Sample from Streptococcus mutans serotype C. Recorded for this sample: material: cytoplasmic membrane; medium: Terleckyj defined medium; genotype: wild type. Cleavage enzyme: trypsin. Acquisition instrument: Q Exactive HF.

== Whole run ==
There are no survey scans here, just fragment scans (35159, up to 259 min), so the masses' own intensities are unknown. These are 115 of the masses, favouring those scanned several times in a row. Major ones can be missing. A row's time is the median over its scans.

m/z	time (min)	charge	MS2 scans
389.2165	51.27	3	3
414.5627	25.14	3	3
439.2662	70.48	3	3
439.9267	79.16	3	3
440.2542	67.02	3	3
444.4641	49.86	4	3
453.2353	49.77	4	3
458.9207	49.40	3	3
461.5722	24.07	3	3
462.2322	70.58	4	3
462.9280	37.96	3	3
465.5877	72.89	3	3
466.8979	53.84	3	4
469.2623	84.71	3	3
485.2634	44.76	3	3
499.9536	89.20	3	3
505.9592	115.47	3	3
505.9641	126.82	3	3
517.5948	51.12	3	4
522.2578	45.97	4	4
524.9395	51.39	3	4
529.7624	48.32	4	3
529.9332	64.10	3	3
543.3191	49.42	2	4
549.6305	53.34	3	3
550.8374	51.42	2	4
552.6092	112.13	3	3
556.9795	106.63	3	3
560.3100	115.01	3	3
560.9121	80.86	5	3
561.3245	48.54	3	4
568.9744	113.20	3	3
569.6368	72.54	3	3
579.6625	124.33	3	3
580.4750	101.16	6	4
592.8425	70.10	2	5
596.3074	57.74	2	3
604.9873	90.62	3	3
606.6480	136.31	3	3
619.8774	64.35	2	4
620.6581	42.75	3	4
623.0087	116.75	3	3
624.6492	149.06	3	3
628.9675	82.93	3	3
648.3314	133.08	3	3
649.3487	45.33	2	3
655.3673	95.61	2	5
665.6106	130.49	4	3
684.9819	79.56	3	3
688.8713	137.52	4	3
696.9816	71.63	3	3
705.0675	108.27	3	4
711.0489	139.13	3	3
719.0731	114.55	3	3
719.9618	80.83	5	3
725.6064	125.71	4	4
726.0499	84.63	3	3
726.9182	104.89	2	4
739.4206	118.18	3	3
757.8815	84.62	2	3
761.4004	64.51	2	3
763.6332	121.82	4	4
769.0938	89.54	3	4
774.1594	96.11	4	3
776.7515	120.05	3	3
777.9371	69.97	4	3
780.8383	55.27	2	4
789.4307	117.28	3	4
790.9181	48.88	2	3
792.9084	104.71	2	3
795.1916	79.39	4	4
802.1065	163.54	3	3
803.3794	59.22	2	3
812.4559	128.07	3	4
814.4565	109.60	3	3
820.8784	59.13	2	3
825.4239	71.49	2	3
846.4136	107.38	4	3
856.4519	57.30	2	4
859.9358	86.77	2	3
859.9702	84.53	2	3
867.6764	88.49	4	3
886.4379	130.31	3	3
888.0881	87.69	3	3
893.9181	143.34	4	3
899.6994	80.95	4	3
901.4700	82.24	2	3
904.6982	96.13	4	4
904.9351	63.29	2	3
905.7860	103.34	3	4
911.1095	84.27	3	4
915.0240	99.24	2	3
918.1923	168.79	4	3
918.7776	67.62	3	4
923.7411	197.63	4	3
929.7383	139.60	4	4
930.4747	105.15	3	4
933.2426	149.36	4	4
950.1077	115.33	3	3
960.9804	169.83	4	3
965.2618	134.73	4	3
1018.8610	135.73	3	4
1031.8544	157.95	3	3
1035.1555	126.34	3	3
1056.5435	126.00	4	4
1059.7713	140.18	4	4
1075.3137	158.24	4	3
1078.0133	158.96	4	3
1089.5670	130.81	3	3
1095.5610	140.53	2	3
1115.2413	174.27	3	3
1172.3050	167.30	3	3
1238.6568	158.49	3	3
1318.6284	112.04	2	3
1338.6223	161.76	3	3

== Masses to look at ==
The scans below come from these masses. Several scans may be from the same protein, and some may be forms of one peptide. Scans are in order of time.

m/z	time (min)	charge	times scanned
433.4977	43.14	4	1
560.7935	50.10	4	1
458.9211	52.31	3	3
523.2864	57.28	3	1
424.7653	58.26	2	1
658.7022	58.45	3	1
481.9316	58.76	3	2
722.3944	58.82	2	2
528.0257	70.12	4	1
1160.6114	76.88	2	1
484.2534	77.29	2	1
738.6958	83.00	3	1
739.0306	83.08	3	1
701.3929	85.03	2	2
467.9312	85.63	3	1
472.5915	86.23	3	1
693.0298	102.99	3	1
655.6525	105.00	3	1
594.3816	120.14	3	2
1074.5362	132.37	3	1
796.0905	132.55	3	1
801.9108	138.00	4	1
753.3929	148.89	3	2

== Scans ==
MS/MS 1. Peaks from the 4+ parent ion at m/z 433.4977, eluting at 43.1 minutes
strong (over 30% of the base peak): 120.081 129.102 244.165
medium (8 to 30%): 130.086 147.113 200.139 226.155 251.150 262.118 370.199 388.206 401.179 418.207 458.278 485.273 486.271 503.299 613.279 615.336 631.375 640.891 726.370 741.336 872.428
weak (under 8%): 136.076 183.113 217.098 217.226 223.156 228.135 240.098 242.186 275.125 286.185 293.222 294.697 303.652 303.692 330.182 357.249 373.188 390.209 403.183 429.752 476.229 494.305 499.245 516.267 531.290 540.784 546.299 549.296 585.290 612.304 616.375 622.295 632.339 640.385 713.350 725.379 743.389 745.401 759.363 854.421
Peak annotations: 147.113 = y1 +K, 244.165 = y2 +P, 357.249 = y3 +I, 494.305 = y4 +H, 631.375 = y5 +H, 429.752 = y7^2 +VQ, 745.401 = y12^2, 242.186 = b2 +IK, 503.299 = b4 +FN, 616.375 = b5 +I, 129.102 = y1-18, 130.086 = y1-17, 226.155 = y2-18, 485.273 = y8-17^2, 549.296 = y9-18^2, 486.271 = b4-17, 200.139 = internal NI-28, 223.156 = internal HI-28, 228.135 = internal NI, 251.150 = internal HI, 262.118 = internal FN, 275.125 = internal HH, 388.206 = internal HHI, 403.183 = internal QHH, 516.267 = internal QHHI, 120.081 = imm(F)
Call: IKFNIEQVQHHIPK, probability 0.99
From: Alanine racemase (alr, Q8DSF4)

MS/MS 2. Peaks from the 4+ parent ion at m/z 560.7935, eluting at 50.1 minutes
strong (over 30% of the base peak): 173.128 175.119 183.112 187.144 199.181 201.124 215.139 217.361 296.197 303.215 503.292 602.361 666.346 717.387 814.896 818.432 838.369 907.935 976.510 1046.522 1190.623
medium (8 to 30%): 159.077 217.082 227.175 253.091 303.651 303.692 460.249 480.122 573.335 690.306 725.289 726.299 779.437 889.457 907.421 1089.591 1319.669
Peak annotations: 175.119 = y1 +R, 303.215 = y2 +K, 503.292 = y4 +AE, 602.361 = y5 +V, 717.387 = y6 +D, 818.432 = y7 +T, 889.457 = y8 +A, 976.510 = y9 +S, 1089.591 = y10 +I, 1190.623 = y11 +T, 1319.669 = y12 +E, 814.896 = y15^2 +DGH, 907.421 = y17^2 +GQ, 201.124 = b2 +VT, 183.112 = b2-18, 296.197 = b3-18, 173.128 = a2, 159.077 = internal SA, 187.144 = internal TL-28, 199.181 = internal LI-28, 215.139 = internal TL, 217.082 = internal TD, 227.175 = internal LI
Call: VTLIGQDGHETISATDVAEKR, probability 0.99
From: Alanine racemase (alr, Q8DSF4)

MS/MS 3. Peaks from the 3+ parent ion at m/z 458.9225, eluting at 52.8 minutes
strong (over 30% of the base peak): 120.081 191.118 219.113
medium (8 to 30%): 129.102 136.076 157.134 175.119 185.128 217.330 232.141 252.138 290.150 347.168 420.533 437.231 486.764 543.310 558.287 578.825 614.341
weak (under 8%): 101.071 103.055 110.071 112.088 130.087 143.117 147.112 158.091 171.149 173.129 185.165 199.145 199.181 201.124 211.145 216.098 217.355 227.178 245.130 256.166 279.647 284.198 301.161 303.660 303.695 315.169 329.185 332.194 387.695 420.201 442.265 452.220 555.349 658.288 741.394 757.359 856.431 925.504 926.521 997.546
Peak annotations: 147.112 = y1 +K, 332.194 = y3 +QG, 558.287 = y5 +PE, 279.647 = y5^2, 329.185 = y6^2 +V, 227.178 = b2 +II, 442.265 = b4 +SQ, 555.349 = b5 +I, 129.102 = y1-18, 130.087 = y1-17, 315.169 = y3-17, 199.181 = a2, 101.071 = imm(Q), 136.076 = imm(Y)
Call: IISQIYVPEQGK, probability 0.90
From: ABC transporter ATP-binding protein (rgpDc, O82876)

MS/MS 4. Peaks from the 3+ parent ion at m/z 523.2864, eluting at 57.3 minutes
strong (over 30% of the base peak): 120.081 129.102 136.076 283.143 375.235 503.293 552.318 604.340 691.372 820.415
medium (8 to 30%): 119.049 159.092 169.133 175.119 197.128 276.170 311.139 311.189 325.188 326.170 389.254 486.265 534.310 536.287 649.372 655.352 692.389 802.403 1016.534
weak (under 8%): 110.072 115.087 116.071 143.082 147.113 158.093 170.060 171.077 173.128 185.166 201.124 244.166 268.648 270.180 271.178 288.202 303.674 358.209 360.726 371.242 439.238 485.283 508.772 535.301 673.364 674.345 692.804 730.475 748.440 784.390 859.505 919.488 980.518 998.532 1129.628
Peak annotations: 175.119 = y1 +R, 288.202 = y2 +L, 375.235 = y3 +S, 503.293 = y4 +Q, 604.340 = y5 +T, 691.372 = y6 +S, 820.415 = y7 +E, 919.488 = y8 +V, 1016.534 = y9 +P, 508.772 = y9^2, 1129.628 = y10 +L, 311.139 = b2 +YF, 439.238 = b3 +K, 552.318 = b4 +L, 649.372 = b5 +P, 325.188 = b5^2, 748.440 = b6 +V, 158.093 = y1-17, 271.178 = y2-17, 358.209 = y3-17, 485.283 = y4-18, 486.265 = y4-17, 673.364 = y6-18, 674.345 = y6-17, 802.403 = y7-18, 998.532 = y9-18, 534.310 = b4-18, 283.143 = a2, 169.133 = internal PV-28, 173.128 = internal SL-28, 197.128 = internal PV, 201.124 = internal SL, 276.170 = internal FK, 326.170 = internal PVE, 389.254 = internal FKL, 120.081 = imm(F), 136.076 = imm(Y)
Call: YFKLPVESTQSLR, probability 0.99
From: ABC transporter ATP-binding protein (rgpDc, O82876)

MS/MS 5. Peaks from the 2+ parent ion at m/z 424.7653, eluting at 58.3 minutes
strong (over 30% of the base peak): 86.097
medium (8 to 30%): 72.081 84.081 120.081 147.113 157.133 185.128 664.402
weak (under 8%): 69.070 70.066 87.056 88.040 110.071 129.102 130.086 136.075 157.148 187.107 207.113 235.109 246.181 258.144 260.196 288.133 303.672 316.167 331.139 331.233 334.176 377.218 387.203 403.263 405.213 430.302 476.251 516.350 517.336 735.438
Peak annotations: 147.113 = y1 +K, 260.196 = y2 +I, 331.233 = y3 +A, 430.302 = y4 +V, 517.336 = y5 +S, 664.402 = y6 +F, 735.438 = y7 +A, 185.128 = b2 +LA, 129.102 = y1-18, 130.086 = y1-17, 157.133 = a2, 187.107 = internal SV, 207.113 = internal FS-28, 235.109 = internal FS, 258.144 = internal SVA, 316.167 = internal FSV-18, 334.176 = internal FSV, 405.213 = internal AFSV, 72.081 = imm(V), 84.081 = imm(K-17), 86.097 = imm(L/I), 120.081 = imm(F)
Call: LAFSVAIK, probability 0.99
From: ABC transporter ATP-binding protein (rgpDc, O82876)

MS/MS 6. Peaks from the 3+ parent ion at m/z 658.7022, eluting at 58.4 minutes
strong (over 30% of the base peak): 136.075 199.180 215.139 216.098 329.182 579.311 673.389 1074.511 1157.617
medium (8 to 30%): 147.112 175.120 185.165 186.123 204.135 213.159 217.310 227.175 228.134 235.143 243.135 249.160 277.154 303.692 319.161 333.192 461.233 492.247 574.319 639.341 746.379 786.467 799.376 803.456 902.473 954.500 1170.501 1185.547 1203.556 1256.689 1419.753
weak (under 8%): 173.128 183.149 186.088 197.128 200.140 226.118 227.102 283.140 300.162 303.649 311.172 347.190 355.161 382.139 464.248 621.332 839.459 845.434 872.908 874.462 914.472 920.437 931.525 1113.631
Compared with scan 3, this peptide measures about 599.34 Da heavier. Recurring here: that scan's b2 and y1. Moved by the same mass, divided by the ion's charge: that scan's y3 to 931.525 (y9 here), y5 to 1157.617 (y11 here), y5^2 to 579.311 (y11^2 here).
Peak annotations: 147.112 = y1 +K, 204.135 = y2 +G, 319.161 = y3 +D, 803.456 = y8, 931.525 = y9 +Q, 1157.617 = y11 +PE, 579.311 = y11^2, 1256.689 = y12 +V, 1419.753 = y13 +Y, 874.462 = y16^2 +SQI, 227.175 = b2 +II, 199.180 = a2, 311.172 = internal ISQ-18, 329.182 = internal ISQ, 355.161 = internal PEQ, 492.247 = internal SQIY, 639.341 = internal PEQGKV, 136.075 = imm(Y)
Call: IISQIYVPEQGKVTVDGK, probability 0.99
From: ABC transporter ATP-binding protein (rgpDc, O82876)
Looks chimeric with: GKNKPTFTPHTDTGDFVIVINAEK [z=4] - 186.123 = b2, 347.190 = y3, 461.233 = y4, 574.319 = y5, 673.389 = y6, 786.467 = y7

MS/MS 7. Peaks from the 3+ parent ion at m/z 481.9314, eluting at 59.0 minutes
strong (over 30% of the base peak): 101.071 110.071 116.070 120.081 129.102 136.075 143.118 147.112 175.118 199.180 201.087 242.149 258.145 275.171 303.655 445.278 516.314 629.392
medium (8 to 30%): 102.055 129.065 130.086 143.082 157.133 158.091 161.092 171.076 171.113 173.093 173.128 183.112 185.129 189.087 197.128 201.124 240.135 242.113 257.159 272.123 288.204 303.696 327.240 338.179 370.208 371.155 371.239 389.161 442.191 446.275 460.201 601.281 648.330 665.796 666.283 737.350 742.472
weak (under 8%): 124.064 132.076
Peak annotations: 147.112 = y1 +K, 275.171 = y2 +Q, 445.278 = y4 +GL, 516.314 = y5 +A, 629.392 = y6 +I, 742.472 = y7 +L, 189.087 = b2 +ST, 389.161 = b4 +AE, 460.201 = b5 +A, 129.102 = y1-18, 130.086 = y1-17, 257.159 = y2-18, 258.145 = y2-17, 171.076 = b2-18, 242.113 = b3-18, 371.155 = b4-18, 442.191 = b5-18, 161.092 = a2, 242.149 = internal IAG, 272.123 = internal AEA, 370.208 = internal AGLQ, 101.071 = imm(Q), 102.055 = imm(E)
Call: STAEANQLIAGLQK, probability 0.99
From: Alanine racemase (alr, Q8DSF4)

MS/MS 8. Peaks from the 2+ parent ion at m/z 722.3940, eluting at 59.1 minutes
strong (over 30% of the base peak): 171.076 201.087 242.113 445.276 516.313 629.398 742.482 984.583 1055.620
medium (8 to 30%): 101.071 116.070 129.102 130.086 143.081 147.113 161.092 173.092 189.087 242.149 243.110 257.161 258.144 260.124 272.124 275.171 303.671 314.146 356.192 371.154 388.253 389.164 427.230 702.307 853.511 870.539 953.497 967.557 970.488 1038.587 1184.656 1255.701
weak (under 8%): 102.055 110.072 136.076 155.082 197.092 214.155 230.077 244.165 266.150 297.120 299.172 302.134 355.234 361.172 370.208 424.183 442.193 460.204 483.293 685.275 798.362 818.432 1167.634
The same neutral mass as scan 7, in a different charge state and at about the same time. Recurring here: scan 7's b4, b5, y1, y2, y4, y5, y6 and y7.
Peak annotations: 147.113 = y1 +K, 275.171 = y2 +Q, 388.253 = y3 +L, 445.276 = y4 +G, 516.313 = y5 +A, 629.398 = y6 +I, 742.482 = y7 +L, 870.539 = y8 +Q, 984.583 = y9 +N, 1055.620 = y10 +A, 1184.656 = y11 +E, 1255.701 = y12 +A, 189.087 = b2 +ST, 260.124 = b3 +A, 389.164 = b4 +E, 460.204 = b5 +A, 702.307 = b7 +NQ, 129.102 = y1-18, 130.086 = y1-17, 257.161 = y2-18, 258.144 = y2-17, 853.511 = y8-17, 967.557 = y9-17, 1038.587 = y10-17, 1167.634 = y11-17, 171.076 = b2-18, 242.113 = b3-18, 371.154 = b4-18, 442.193 = b5-18, 685.275 = b7-17, 798.362 = b8-17, 161.092 = a2, 361.172 = a4, 155.082 = internal TA-18, 173.092 = internal TA, 201.087 = internal AE, 214.155 = internal QL-28, 242.149 = internal QL, 243.110 = internal NQ, 272.124 = internal AEA, 299.172 = internal GLQ, 302.134 = internal TAE, 314.146 = internal ANQ, 355.234 = internal QLI, 356.192 = internal NQL, 370.208 = internal AGLQ, 427.230 = internal ANQL, 101.071 = imm(Q), 102.055 = imm(E)
Call: STAEANQLIAGLQK, probability 0.99
From: Alanine racemase (alr, Q8DSF4)

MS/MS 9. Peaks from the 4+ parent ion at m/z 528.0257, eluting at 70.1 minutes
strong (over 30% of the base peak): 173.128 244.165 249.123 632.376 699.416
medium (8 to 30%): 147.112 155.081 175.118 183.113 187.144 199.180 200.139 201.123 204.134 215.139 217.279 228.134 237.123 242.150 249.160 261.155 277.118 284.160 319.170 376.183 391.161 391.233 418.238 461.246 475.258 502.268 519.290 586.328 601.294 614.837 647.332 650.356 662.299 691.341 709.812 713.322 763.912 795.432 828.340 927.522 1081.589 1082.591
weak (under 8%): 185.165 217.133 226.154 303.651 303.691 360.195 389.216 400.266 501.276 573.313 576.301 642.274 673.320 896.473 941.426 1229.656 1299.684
Peak annotations: no ion series assigned
Call: unidentified

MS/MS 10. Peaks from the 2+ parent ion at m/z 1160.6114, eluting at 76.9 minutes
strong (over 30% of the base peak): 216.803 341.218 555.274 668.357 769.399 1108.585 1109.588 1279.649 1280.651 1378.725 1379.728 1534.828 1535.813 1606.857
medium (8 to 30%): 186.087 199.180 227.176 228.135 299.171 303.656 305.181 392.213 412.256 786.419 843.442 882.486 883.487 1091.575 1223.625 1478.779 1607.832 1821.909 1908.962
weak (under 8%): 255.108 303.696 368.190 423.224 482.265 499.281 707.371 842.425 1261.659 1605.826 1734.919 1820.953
Peak annotations: 305.181 = y3 +GTK, 392.213 = y4 +S, 555.274 = y5 +Y, 668.357 = y6 +L, 769.399 = y7 +T, 882.486 = y8 +L, 1108.585 = y10 +PE, 1279.649 = y12 +GN, 1378.725 = y13 +V, 1534.828 = y15 +GV, 1605.826 = y16 +A, 1820.953 = y18 +SQ, 227.176 = b2 +II, 341.218 = b3 +N, 412.256 = b4 +A, 499.281 = b5 +S, 842.425 = b9, 1091.575 = y10-17, 1261.659 = y12-18, 482.265 = b5-17, 199.180 = a2, 186.087 = internal NA, 228.135 = internal IN, 299.171 = internal INA, 368.190 = internal VGNP, 883.487 = y8 M+1, 1109.588 = y10 M+1, 1280.651 = y12 M+1, 1379.728 = y13 M+1
Call: IINASSQAGVVGNPELTLYSGTK isolated at M+1, probability 0.80 / IINASSQ[Deamidated]AGVVGNPELTLYSGTK, probability 0.05
From: diacetyl reductase [(S)-acetoin forming] (IGS65_001740, A0AAX1K4C2)

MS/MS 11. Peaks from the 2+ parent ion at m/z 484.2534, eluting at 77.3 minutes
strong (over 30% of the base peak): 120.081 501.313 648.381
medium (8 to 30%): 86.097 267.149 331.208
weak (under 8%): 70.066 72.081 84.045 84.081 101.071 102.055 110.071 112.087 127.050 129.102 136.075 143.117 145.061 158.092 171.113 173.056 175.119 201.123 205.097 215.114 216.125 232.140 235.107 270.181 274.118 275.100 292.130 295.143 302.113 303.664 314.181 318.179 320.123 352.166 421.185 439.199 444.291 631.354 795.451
Peak annotations: 175.119 = y1 +R, 232.140 = y2 +G, 331.208 = y3 +V, 444.291 = y4 +I, 501.313 = y5 +G, 648.381 = y6 +F, 795.451 = y7 +F, 173.056 = b2 +GD, 320.123 = b3 +F, 158.092 = y1-17, 215.114 = y2-17, 314.181 = y3-17, 631.354 = y6-17, 302.113 = b3-18, 145.061 = a2, 292.130 = a3, 143.117 = internal GI-28, 171.113 = internal GI, 205.097 = internal FG, 267.149 = internal FF-28, 270.181 = internal GIV, 295.143 = internal FF, 318.179 = internal FGI, 352.166 = internal FFG, 72.081 = imm(V), 86.097 = imm(L/I), 112.087 = imm(R-17), 120.081 = imm(F)
Call: GDFFGIVGR, probability 0.99
From: ABC transporter ATP-binding protein (rgpDc, O82876)

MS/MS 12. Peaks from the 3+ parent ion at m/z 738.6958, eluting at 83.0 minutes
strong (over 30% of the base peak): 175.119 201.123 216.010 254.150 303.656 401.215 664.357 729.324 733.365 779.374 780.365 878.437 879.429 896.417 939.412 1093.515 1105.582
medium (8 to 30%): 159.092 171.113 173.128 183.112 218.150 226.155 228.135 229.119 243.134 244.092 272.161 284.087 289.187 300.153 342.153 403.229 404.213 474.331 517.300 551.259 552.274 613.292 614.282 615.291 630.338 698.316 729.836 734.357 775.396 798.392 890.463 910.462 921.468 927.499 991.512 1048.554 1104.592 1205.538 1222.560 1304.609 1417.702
Peak annotations: 175.119 = y1 +R, 733.365 = y6, 896.417 = y7 +Y, 1205.538 = y10 +N[Deamidated]GH, 1304.609 = y11 +V, 1417.702 = y12 +L, 229.119 = b2 +DL, 698.316 = b6, 779.374 = b7-18, 780.365 = b7-17, 201.123 = a2, 342.153 = internal GFH
Call: DLQGFHVLVN[Deamidated]GHYC[Carbamidomethyl]EIVGR, probability 0.85
From: Alanine racemase (alr, Q8DSF4)

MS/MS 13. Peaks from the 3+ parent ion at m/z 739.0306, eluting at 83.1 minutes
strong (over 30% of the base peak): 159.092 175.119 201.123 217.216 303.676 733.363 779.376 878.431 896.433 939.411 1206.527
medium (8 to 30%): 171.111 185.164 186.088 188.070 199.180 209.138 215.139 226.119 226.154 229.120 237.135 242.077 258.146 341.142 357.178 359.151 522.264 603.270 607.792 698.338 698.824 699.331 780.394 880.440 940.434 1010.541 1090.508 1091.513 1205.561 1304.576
Peak annotations: 175.119 = y1 +R, 733.363 = y6, 896.433 = y7 +Y, 1090.508 = y9 +GH, 1205.561 = y10 +N[Deamidated], 603.270 = y10^2, 229.120 = b2 +DL, 357.178 = b3 +Q, 698.338 = b6 +GFH, 878.431 = y7-18, 779.376 = b7-18, 201.123 = a2, 186.088 = internal QG, 209.138 = internal HV-28, 237.135 = internal HV, 1091.513 = y9 M+1
Call: DLQGFHVLVN[Deamidated]GHYC[Carbamidomethyl]EIVGR isolated at M+1, probability 0.80
From: Alanine racemase (alr, Q8DSF4), if the peptide is right

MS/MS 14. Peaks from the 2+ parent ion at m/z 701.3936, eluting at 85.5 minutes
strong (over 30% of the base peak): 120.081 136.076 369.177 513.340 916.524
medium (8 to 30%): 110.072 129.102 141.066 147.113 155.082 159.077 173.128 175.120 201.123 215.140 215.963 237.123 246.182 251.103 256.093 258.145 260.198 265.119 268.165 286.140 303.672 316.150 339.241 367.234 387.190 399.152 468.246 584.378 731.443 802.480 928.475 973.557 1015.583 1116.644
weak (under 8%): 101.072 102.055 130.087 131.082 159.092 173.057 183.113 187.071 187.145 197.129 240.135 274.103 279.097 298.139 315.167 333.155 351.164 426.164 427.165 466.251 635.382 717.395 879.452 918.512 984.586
Peak annotations: 147.113 = y1 +K, 246.182 = y2 +V, 513.340 = y5 +PGI, 584.378 = y6 +A, 731.443 = y7 +F, 802.480 = y8 +A, 916.524 = y9 +N, 1015.583 = y10 +V, 1116.644 = y11 +T, 173.057 = b2 +DG, 286.140 = b3 +I, 387.190 = b4 +T, 129.102 = y1-18, 130.087 = y1-17, 369.177 = b4-18, 468.246 = b5-18, 258.145 = a3, 155.082 = internal PG, 173.128 = internal TV-28, 183.113 = internal TV-18, 187.145 = internal IT-28, 197.129 = internal IT-18, 201.123 = internal TV, 215.140 = internal IT, 268.165 = internal PGI, 315.167 = internal TVN, 333.155 = internal NAF, 367.234 = internal PGIV, 120.081 = imm(F)
Call: DGITVNAFAPGIVK, probability 0.99
From: diacetyl reductase [(S)-acetoin forming] (IGS65_001740, A0AAX1K4C2)

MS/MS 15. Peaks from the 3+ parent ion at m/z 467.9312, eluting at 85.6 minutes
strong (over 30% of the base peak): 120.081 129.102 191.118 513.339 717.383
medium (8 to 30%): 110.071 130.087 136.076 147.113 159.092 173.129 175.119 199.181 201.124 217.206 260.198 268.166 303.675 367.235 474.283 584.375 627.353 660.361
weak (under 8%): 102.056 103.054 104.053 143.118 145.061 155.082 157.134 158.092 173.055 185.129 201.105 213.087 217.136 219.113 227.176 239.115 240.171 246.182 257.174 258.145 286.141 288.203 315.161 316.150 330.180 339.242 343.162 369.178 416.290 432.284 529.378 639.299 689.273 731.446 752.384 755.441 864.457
The same neutral mass as scan 14, at another charge and at about the same time. The peaks in common include scan 14's b2, b3, y1, y2, y5, y6 and y7.
Peak annotations: 147.113 = y1 +K, 246.182 = y2 +V, 416.290 = y4 +GI, 513.339 = y5 +P, 257.174 = y5^2, 584.375 = y6 +A, 731.446 = y7 +F, 173.055 = b2 +DG, 286.141 = b3 +I, 129.102 = y1-18, 130.087 = y1-17, 369.178 = b4-18, 145.061 = a2, 258.145 = a3, 268.166 = internal PGI, 367.235 = internal PGIV, 120.081 = imm(F)
Call: DGITVNAFAPGIVK, probability 0.99
From: diacetyl reductase [(S)-acetoin forming] (IGS65_001740, A0AAX1K4C2)

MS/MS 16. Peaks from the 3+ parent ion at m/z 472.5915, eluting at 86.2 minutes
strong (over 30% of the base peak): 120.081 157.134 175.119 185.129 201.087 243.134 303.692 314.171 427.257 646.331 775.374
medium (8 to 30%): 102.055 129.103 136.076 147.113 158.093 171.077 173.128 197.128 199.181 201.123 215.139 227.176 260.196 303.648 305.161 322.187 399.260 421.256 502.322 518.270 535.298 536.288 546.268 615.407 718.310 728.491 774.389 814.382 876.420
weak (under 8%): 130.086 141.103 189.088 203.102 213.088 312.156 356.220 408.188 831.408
Peak annotations: 147.113 = y1 +K, 535.298 = y5, 203.102 = b2 +TT, 129.103 = y1-18, 130.086 = y1-17, 518.270 = y5-17
Call: TTILVTHDM[Oxidation]AAVK, probability 0.35
From: ABC transporter ATP-binding protein (rgpDc, O82876), if the peptide is right

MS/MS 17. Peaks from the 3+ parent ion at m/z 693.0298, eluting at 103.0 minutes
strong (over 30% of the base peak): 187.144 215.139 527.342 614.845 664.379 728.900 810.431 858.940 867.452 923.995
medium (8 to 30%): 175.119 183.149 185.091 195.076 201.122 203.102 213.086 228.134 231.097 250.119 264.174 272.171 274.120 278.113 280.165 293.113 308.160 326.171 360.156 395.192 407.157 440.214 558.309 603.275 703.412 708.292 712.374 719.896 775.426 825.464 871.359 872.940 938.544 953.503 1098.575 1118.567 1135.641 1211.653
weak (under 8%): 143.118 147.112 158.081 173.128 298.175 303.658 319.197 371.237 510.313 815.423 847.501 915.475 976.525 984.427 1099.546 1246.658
Peak annotations: 175.119 = y1 +R, 272.171 = y2 +P, 371.237 = y3 +V, 527.342 = y4 +R, 264.174 = y4^2, 614.845 = y10^2, 664.379 = y11^2 +V, 728.900 = y12^2 +E, 810.431 = y13^2 +Y, 867.452 = y14^2 +N, 923.995 = y15^2 +I, 231.097 = b2 +ET, 510.313 = y4-17, 712.374 = y6-17, 825.464 = y7-17, 938.544 = y8-17, 1098.575 = y9-17, 1211.653 = y10-17, 719.896 = y12-18^2, 858.940 = y14-17^2, 915.475 = y15-17^2, 213.086 = b2-18, 326.171 = b3-18, 440.214 = b4-18, 603.275 = b5-18, 203.102 = a2, 173.128 = internal IS-28, 201.122 = internal IS, 228.134 = internal IN, 250.119 = internal NY-28, 274.120 = internal LC[Carbamidomethyl], 278.113 = internal NY, 293.113 = internal YE, 407.157 = internal NYE
Call: ETINYEVLC[Carbamidomethyl]LISDRVPR, probability 0.99
From: Alanine racemase (alr, Q8DSF4)
Looks chimeric with: TLAPFDVHLITVNVKDEVSQQLTAK [z=4] - 147.112 = y1, 215.139 = b2, 319.197 = y3, 775.426 = y7, 1118.567 = y10, 1246.658 = y11

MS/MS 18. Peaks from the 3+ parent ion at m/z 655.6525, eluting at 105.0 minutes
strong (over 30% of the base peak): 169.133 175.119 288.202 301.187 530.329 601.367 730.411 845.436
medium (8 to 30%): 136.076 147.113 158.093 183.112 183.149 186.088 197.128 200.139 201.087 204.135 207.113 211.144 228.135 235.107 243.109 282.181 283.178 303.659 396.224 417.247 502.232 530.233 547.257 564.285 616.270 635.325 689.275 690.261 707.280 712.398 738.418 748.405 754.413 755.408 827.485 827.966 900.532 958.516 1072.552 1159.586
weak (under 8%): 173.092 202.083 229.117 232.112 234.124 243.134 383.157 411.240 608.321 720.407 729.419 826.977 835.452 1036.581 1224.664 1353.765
Peak annotations: 175.119 = y1 +R, 288.202 = y2 +L, 417.247 = y3 +E, 530.329 = y4 +L, 601.367 = y5 +A, 301.187 = y5^2, 730.411 = y6 +E, 845.436 = y7 +D, 958.516 = y8 +L, 1072.552 = y9 +N, 1159.586 = y10 +S, 228.135 = b2 +QV, 547.257 = b5 +DGF, 707.280 = b6 +C[Carbamidomethyl], 158.093 = y1-17, 712.398 = y6-18, 383.157 = b4-17, 530.233 = b5-17, 689.275 = b6-18, 690.261 = b6-17, 200.139 = a2, 173.092 = internal EA-28, 201.087 = internal EA, 202.083 = internal SN, 229.117 = internal LD, 243.134 = internal LE
Call: QVDGFC[Carbamidomethyl]VSNLDEALELR, probability 0.99
From: Alanine racemase (alr, Q8DSF4)

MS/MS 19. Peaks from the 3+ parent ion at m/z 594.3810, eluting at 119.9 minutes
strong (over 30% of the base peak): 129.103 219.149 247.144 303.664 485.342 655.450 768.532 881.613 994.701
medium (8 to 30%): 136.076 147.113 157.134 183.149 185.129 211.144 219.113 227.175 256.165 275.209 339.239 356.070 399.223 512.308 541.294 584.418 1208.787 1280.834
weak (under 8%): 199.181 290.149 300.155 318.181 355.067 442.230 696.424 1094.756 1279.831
Peak annotations: 147.113 = y1 +K, 275.209 = y2 +K, 485.342 = y4 +PI, 584.418 = y5 +V, 655.450 = y6 +A, 768.532 = y7 +L, 881.613 = y8 +I, 994.701 = y9 +I, 1208.787 = y11 +DV, 1279.831 = y12 +A, 247.144 = b2 +VF, 318.181 = b3 +A, 129.103 = y1-18, 219.149 = a2, 157.134 = internal AL-28, 183.149 = internal PI-28, 185.129 = internal AL, 199.181 = internal II-28, 211.144 = internal PI, 219.113 = internal FA, 227.175 = internal II, 256.165 = internal AAL, 290.149 = internal FAA, 300.155 = internal LAD, 339.239 = internal PIK, 399.223 = internal LADV, 1280.834 = y12 M+1
Call: VFAALADVIILAVPIKK, probability 0.99
From: Prephenate dehydrogenase (IGS65_004185, A0AAX1K4V0)

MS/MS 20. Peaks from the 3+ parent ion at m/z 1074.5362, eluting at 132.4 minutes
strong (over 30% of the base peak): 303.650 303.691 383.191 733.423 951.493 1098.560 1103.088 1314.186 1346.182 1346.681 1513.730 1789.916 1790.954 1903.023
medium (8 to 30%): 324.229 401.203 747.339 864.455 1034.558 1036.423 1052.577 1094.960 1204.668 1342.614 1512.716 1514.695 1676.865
Peak annotations: 1034.558 = y8, 1204.668 = y10 +AV, 1790.954 = y15, 1052.577 = y18^2 +SIL, 1103.088 = y19^2 +T, 1346.681 = y23^2, 401.203 = b4, 383.191 = b4-18
Call: IAESEPGM[Oxidation]WTSILLTN[Deamidated]QEAVLDRIENFK, probability 0.30 / IAESEPGM[Oxidation]WTSILLTNQ[Deamidated]EAVLDRIENFK, probability 0.15
The doubt is over which residue is modified.
From: Prephenate dehydrogenase (IGS65_004185, A0AAX1K4V0), if the peptide is right

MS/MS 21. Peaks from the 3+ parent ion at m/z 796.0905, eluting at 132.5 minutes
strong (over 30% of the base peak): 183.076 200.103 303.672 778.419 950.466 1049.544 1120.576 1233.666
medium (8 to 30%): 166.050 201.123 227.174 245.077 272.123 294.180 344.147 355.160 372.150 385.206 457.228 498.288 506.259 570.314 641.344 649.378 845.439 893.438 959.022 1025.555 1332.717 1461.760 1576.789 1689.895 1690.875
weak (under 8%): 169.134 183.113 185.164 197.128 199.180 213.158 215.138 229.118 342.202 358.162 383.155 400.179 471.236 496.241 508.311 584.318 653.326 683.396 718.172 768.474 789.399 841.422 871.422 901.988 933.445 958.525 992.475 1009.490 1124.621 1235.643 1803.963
Peak annotations: 649.378 = y5, 778.419 = y6 +E, 893.438 = y7 +D, 950.466 = y8 +G, 1049.544 = y9 +V, 1120.576 = y10 +A, 1233.666 = y11 +L, 1332.717 = y12 +V, 1461.760 = y13 +E, 1576.789 = y14 +D, 1689.895 = y15 +L, 845.439 = y15^2, 901.988 = y16^2 +I, 958.525 = y17^2 +L, 200.103 = b2 +AQ, 372.150 = b4 +GD, 933.445 = y8-17, 183.076 = b2-17, 185.164 = internal VL-28, 199.180 = internal LI-28, 201.123 = internal LD-28, 213.158 = internal VL, 227.174 = internal LI, 229.118 = internal LD, 245.077 = internal DE, 272.123 = internal GDV, 342.202 = internal ILD, 344.147 = internal DEV, 358.162 = internal LDE, 385.206 = internal GDVL, 400.179 = internal QGDV, 457.228 = internal LDEV
Call: AQGDVLILDEVLAVGDEAFQRK, probability 0.99
From: ABC transporter ATP-binding protein (rgpDc, O82876)

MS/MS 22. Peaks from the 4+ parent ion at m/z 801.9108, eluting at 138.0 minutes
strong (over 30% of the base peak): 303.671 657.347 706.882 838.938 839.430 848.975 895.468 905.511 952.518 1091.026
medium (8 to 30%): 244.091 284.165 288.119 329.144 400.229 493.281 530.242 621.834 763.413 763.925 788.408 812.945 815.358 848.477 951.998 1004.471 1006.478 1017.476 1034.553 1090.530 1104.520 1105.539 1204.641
Peak annotations: 1034.553 = y8, 788.408 = y13^2, 838.938 = y14^2 +T, 895.468 = y15^2 +L, 530.242 = b5, 815.358 = b8 +PGM
Call: IAESEPGMWTSILLTNQEAVLDRIENFK, probability 0.60
From: Prephenate dehydrogenase (IGS65_004185, A0AAX1K4V0), if the peptide is right

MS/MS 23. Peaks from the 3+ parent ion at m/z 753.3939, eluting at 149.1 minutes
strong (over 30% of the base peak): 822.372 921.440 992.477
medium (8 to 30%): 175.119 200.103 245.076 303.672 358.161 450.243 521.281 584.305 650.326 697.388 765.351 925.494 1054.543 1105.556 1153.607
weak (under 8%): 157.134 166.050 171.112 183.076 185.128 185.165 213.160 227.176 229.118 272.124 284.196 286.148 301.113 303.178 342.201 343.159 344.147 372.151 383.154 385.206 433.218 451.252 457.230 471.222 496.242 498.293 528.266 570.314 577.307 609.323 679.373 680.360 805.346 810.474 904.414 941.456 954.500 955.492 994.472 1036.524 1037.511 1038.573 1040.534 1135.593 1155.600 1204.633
Against scan 21, the neutral mass is about 128.09 Da lighter. Recurring here: scan 21's b2 and b4. Moved by the same mass: scan 21's y5 to 521.281 (y4 here), y6 to 650.326 (y5 here), y7 to 765.351 (y6 here), y8 to 822.372 (y7 here), y9 to 921.440 (y8 here).
Peak annotations: 175.119 = y1 +R, 303.178 = y2 +Q, 450.243 = y3 +F, 521.281 = y4 +A, 650.326 = y5 +E, 765.351 = y6 +D, 822.372 = y7 +G, 921.440 = y8 +V, 992.477 = y9 +A, 1105.556 = y10 +L, 1204.633 = y11 +V, 200.103 = b2 +AQ, 372.151 = b4 +GD, 471.222 = b5 +V, 584.305 = b6 +L, 697.388 = b7 +I, 810.474 = b8 +L, 925.494 = b9 +D, 1054.543 = b10 +E, 1153.607 = b11 +V, 286.148 = y2-17, 433.218 = y3-17, 805.346 = y7-17, 904.414 = y8-17, 183.076 = b2-17, 679.373 = b7-18, 680.360 = b7-17, 1036.524 = b10-18, 1037.511 = b10-17, 1135.593 = b11-18, 157.134 = internal LA-28, 171.112 = internal AV, 185.128 = internal LA, 185.165 = internal VL-28, 213.160 = internal VL, 227.176 = internal LI, 229.118 = internal LD, 245.076 = internal DE, 272.124 = internal GDV, 284.196 = internal VLA, 301.113 = internal QGD, 342.201 = internal ILD, 343.159 = internal AVGD, 344.147 = internal DEV, 358.161 = internal LDE, 385.206 = internal GDVL, 457.230 = internal LDEV
Call: AQGDVLILDEVLAVGDEAFQR, probability 0.99
From: ABC transporter ATP-binding protein (rgpDc, O82876)

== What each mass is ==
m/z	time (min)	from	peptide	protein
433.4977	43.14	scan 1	IKFNIEQVQHHIPK	alr
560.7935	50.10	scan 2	VTLIGQDGHETISATDVAEKR	alr
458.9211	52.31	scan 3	IISQIYVPEQGK	rgpDc
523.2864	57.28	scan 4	YFKLPVESTQSLR	rgpDc
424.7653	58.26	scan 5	LAFSVAIK	rgpDc
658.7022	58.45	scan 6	IISQIYVPEQGKVTVDGK	rgpDc
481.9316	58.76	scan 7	STAEANQLIAGLQK	alr
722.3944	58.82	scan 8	STAEANQLIAGLQK	alr
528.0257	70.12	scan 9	unknown	-
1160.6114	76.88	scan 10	IINASSQAGVVGNPELTLYSGTK isolated at M+1 (modification uncertain)	diacetyl reductase [(S)-acetoin forming] (A0AAX1K4C2)
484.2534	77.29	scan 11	GDFFGIVGR	rgpDc
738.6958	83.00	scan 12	DLQGFHVLVN[Deamidated]GHYC[Carbamidomethyl]EIVGR	alr
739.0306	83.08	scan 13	DLQGFHVLVN[Deamidated]GHYC[Carbamidomethyl]EIVGR isolated at M+1 (uncertain)	alr, if the peptide is right
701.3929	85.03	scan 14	DGITVNAFAPGIVK	diacetyl reductase [(S)-acetoin forming] (A0AAX1K4C2)
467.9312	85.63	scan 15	DGITVNAFAPGIVK	diacetyl reductase [(S)-acetoin forming] (A0AAX1K4C2)
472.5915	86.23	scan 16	TTILVTHDM[Oxidation]AAVK (only a guess)	rgpDc, if the peptide is right
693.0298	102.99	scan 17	ETINYEVLC[Carbamidomethyl]LISDRVPR	alr
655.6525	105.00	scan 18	QVDGFC[Carbamidomethyl]VSNLDEALELR	alr
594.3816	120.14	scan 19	VFAALADVIILAVPIKK	Prephenate dehydrogenase (A0AAX1K4V0)
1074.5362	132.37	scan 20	IAESEPGM[Oxidation]WTSILLTN[Deamidated]QEAVLDRIENFK (only a guess)	Prephenate dehydrogenase (A0AAX1K4V0), if the peptide is right
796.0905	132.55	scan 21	AQGDVLILDEVLAVGDEAFQRK	rgpDc
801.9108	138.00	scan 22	IAESEPGMWTSILLTNQEAVLDRIENFK (uncertain)	Prephenate dehydrogenase (A0AAX1K4V0), if the peptide is right
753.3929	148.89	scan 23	AQGDVLILDEVLAVGDEAFQR	rgpDc

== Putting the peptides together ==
- Scans 1, 2, 7, 8, 12, 17 and 18: 6 peptides of Alanine racemase (alr, Q8DSF4). These scans cover residues 18-31, 58-74, 141-154, 289-307 and 327-364 of its 371 residues. Scan 13 may belong here too.
- Scans 3, 4, 5, 6, 11, 21 and 23: 7 peptides of ABC transporter ATP-binding protein (rgpDc, O82876). These scans cover residues 16-28, 57-65, 76-93 and 160-189 of its 405 residues. Scan 16 may belong here too.
- Scans 10, 14 and 15: 2 peptides of diacetyl reductase [(S)-acetoin forming] (IGS65_001740, A0AAX1K4C2). These scans cover residues 132-154 and 171-184 of its 254 residues.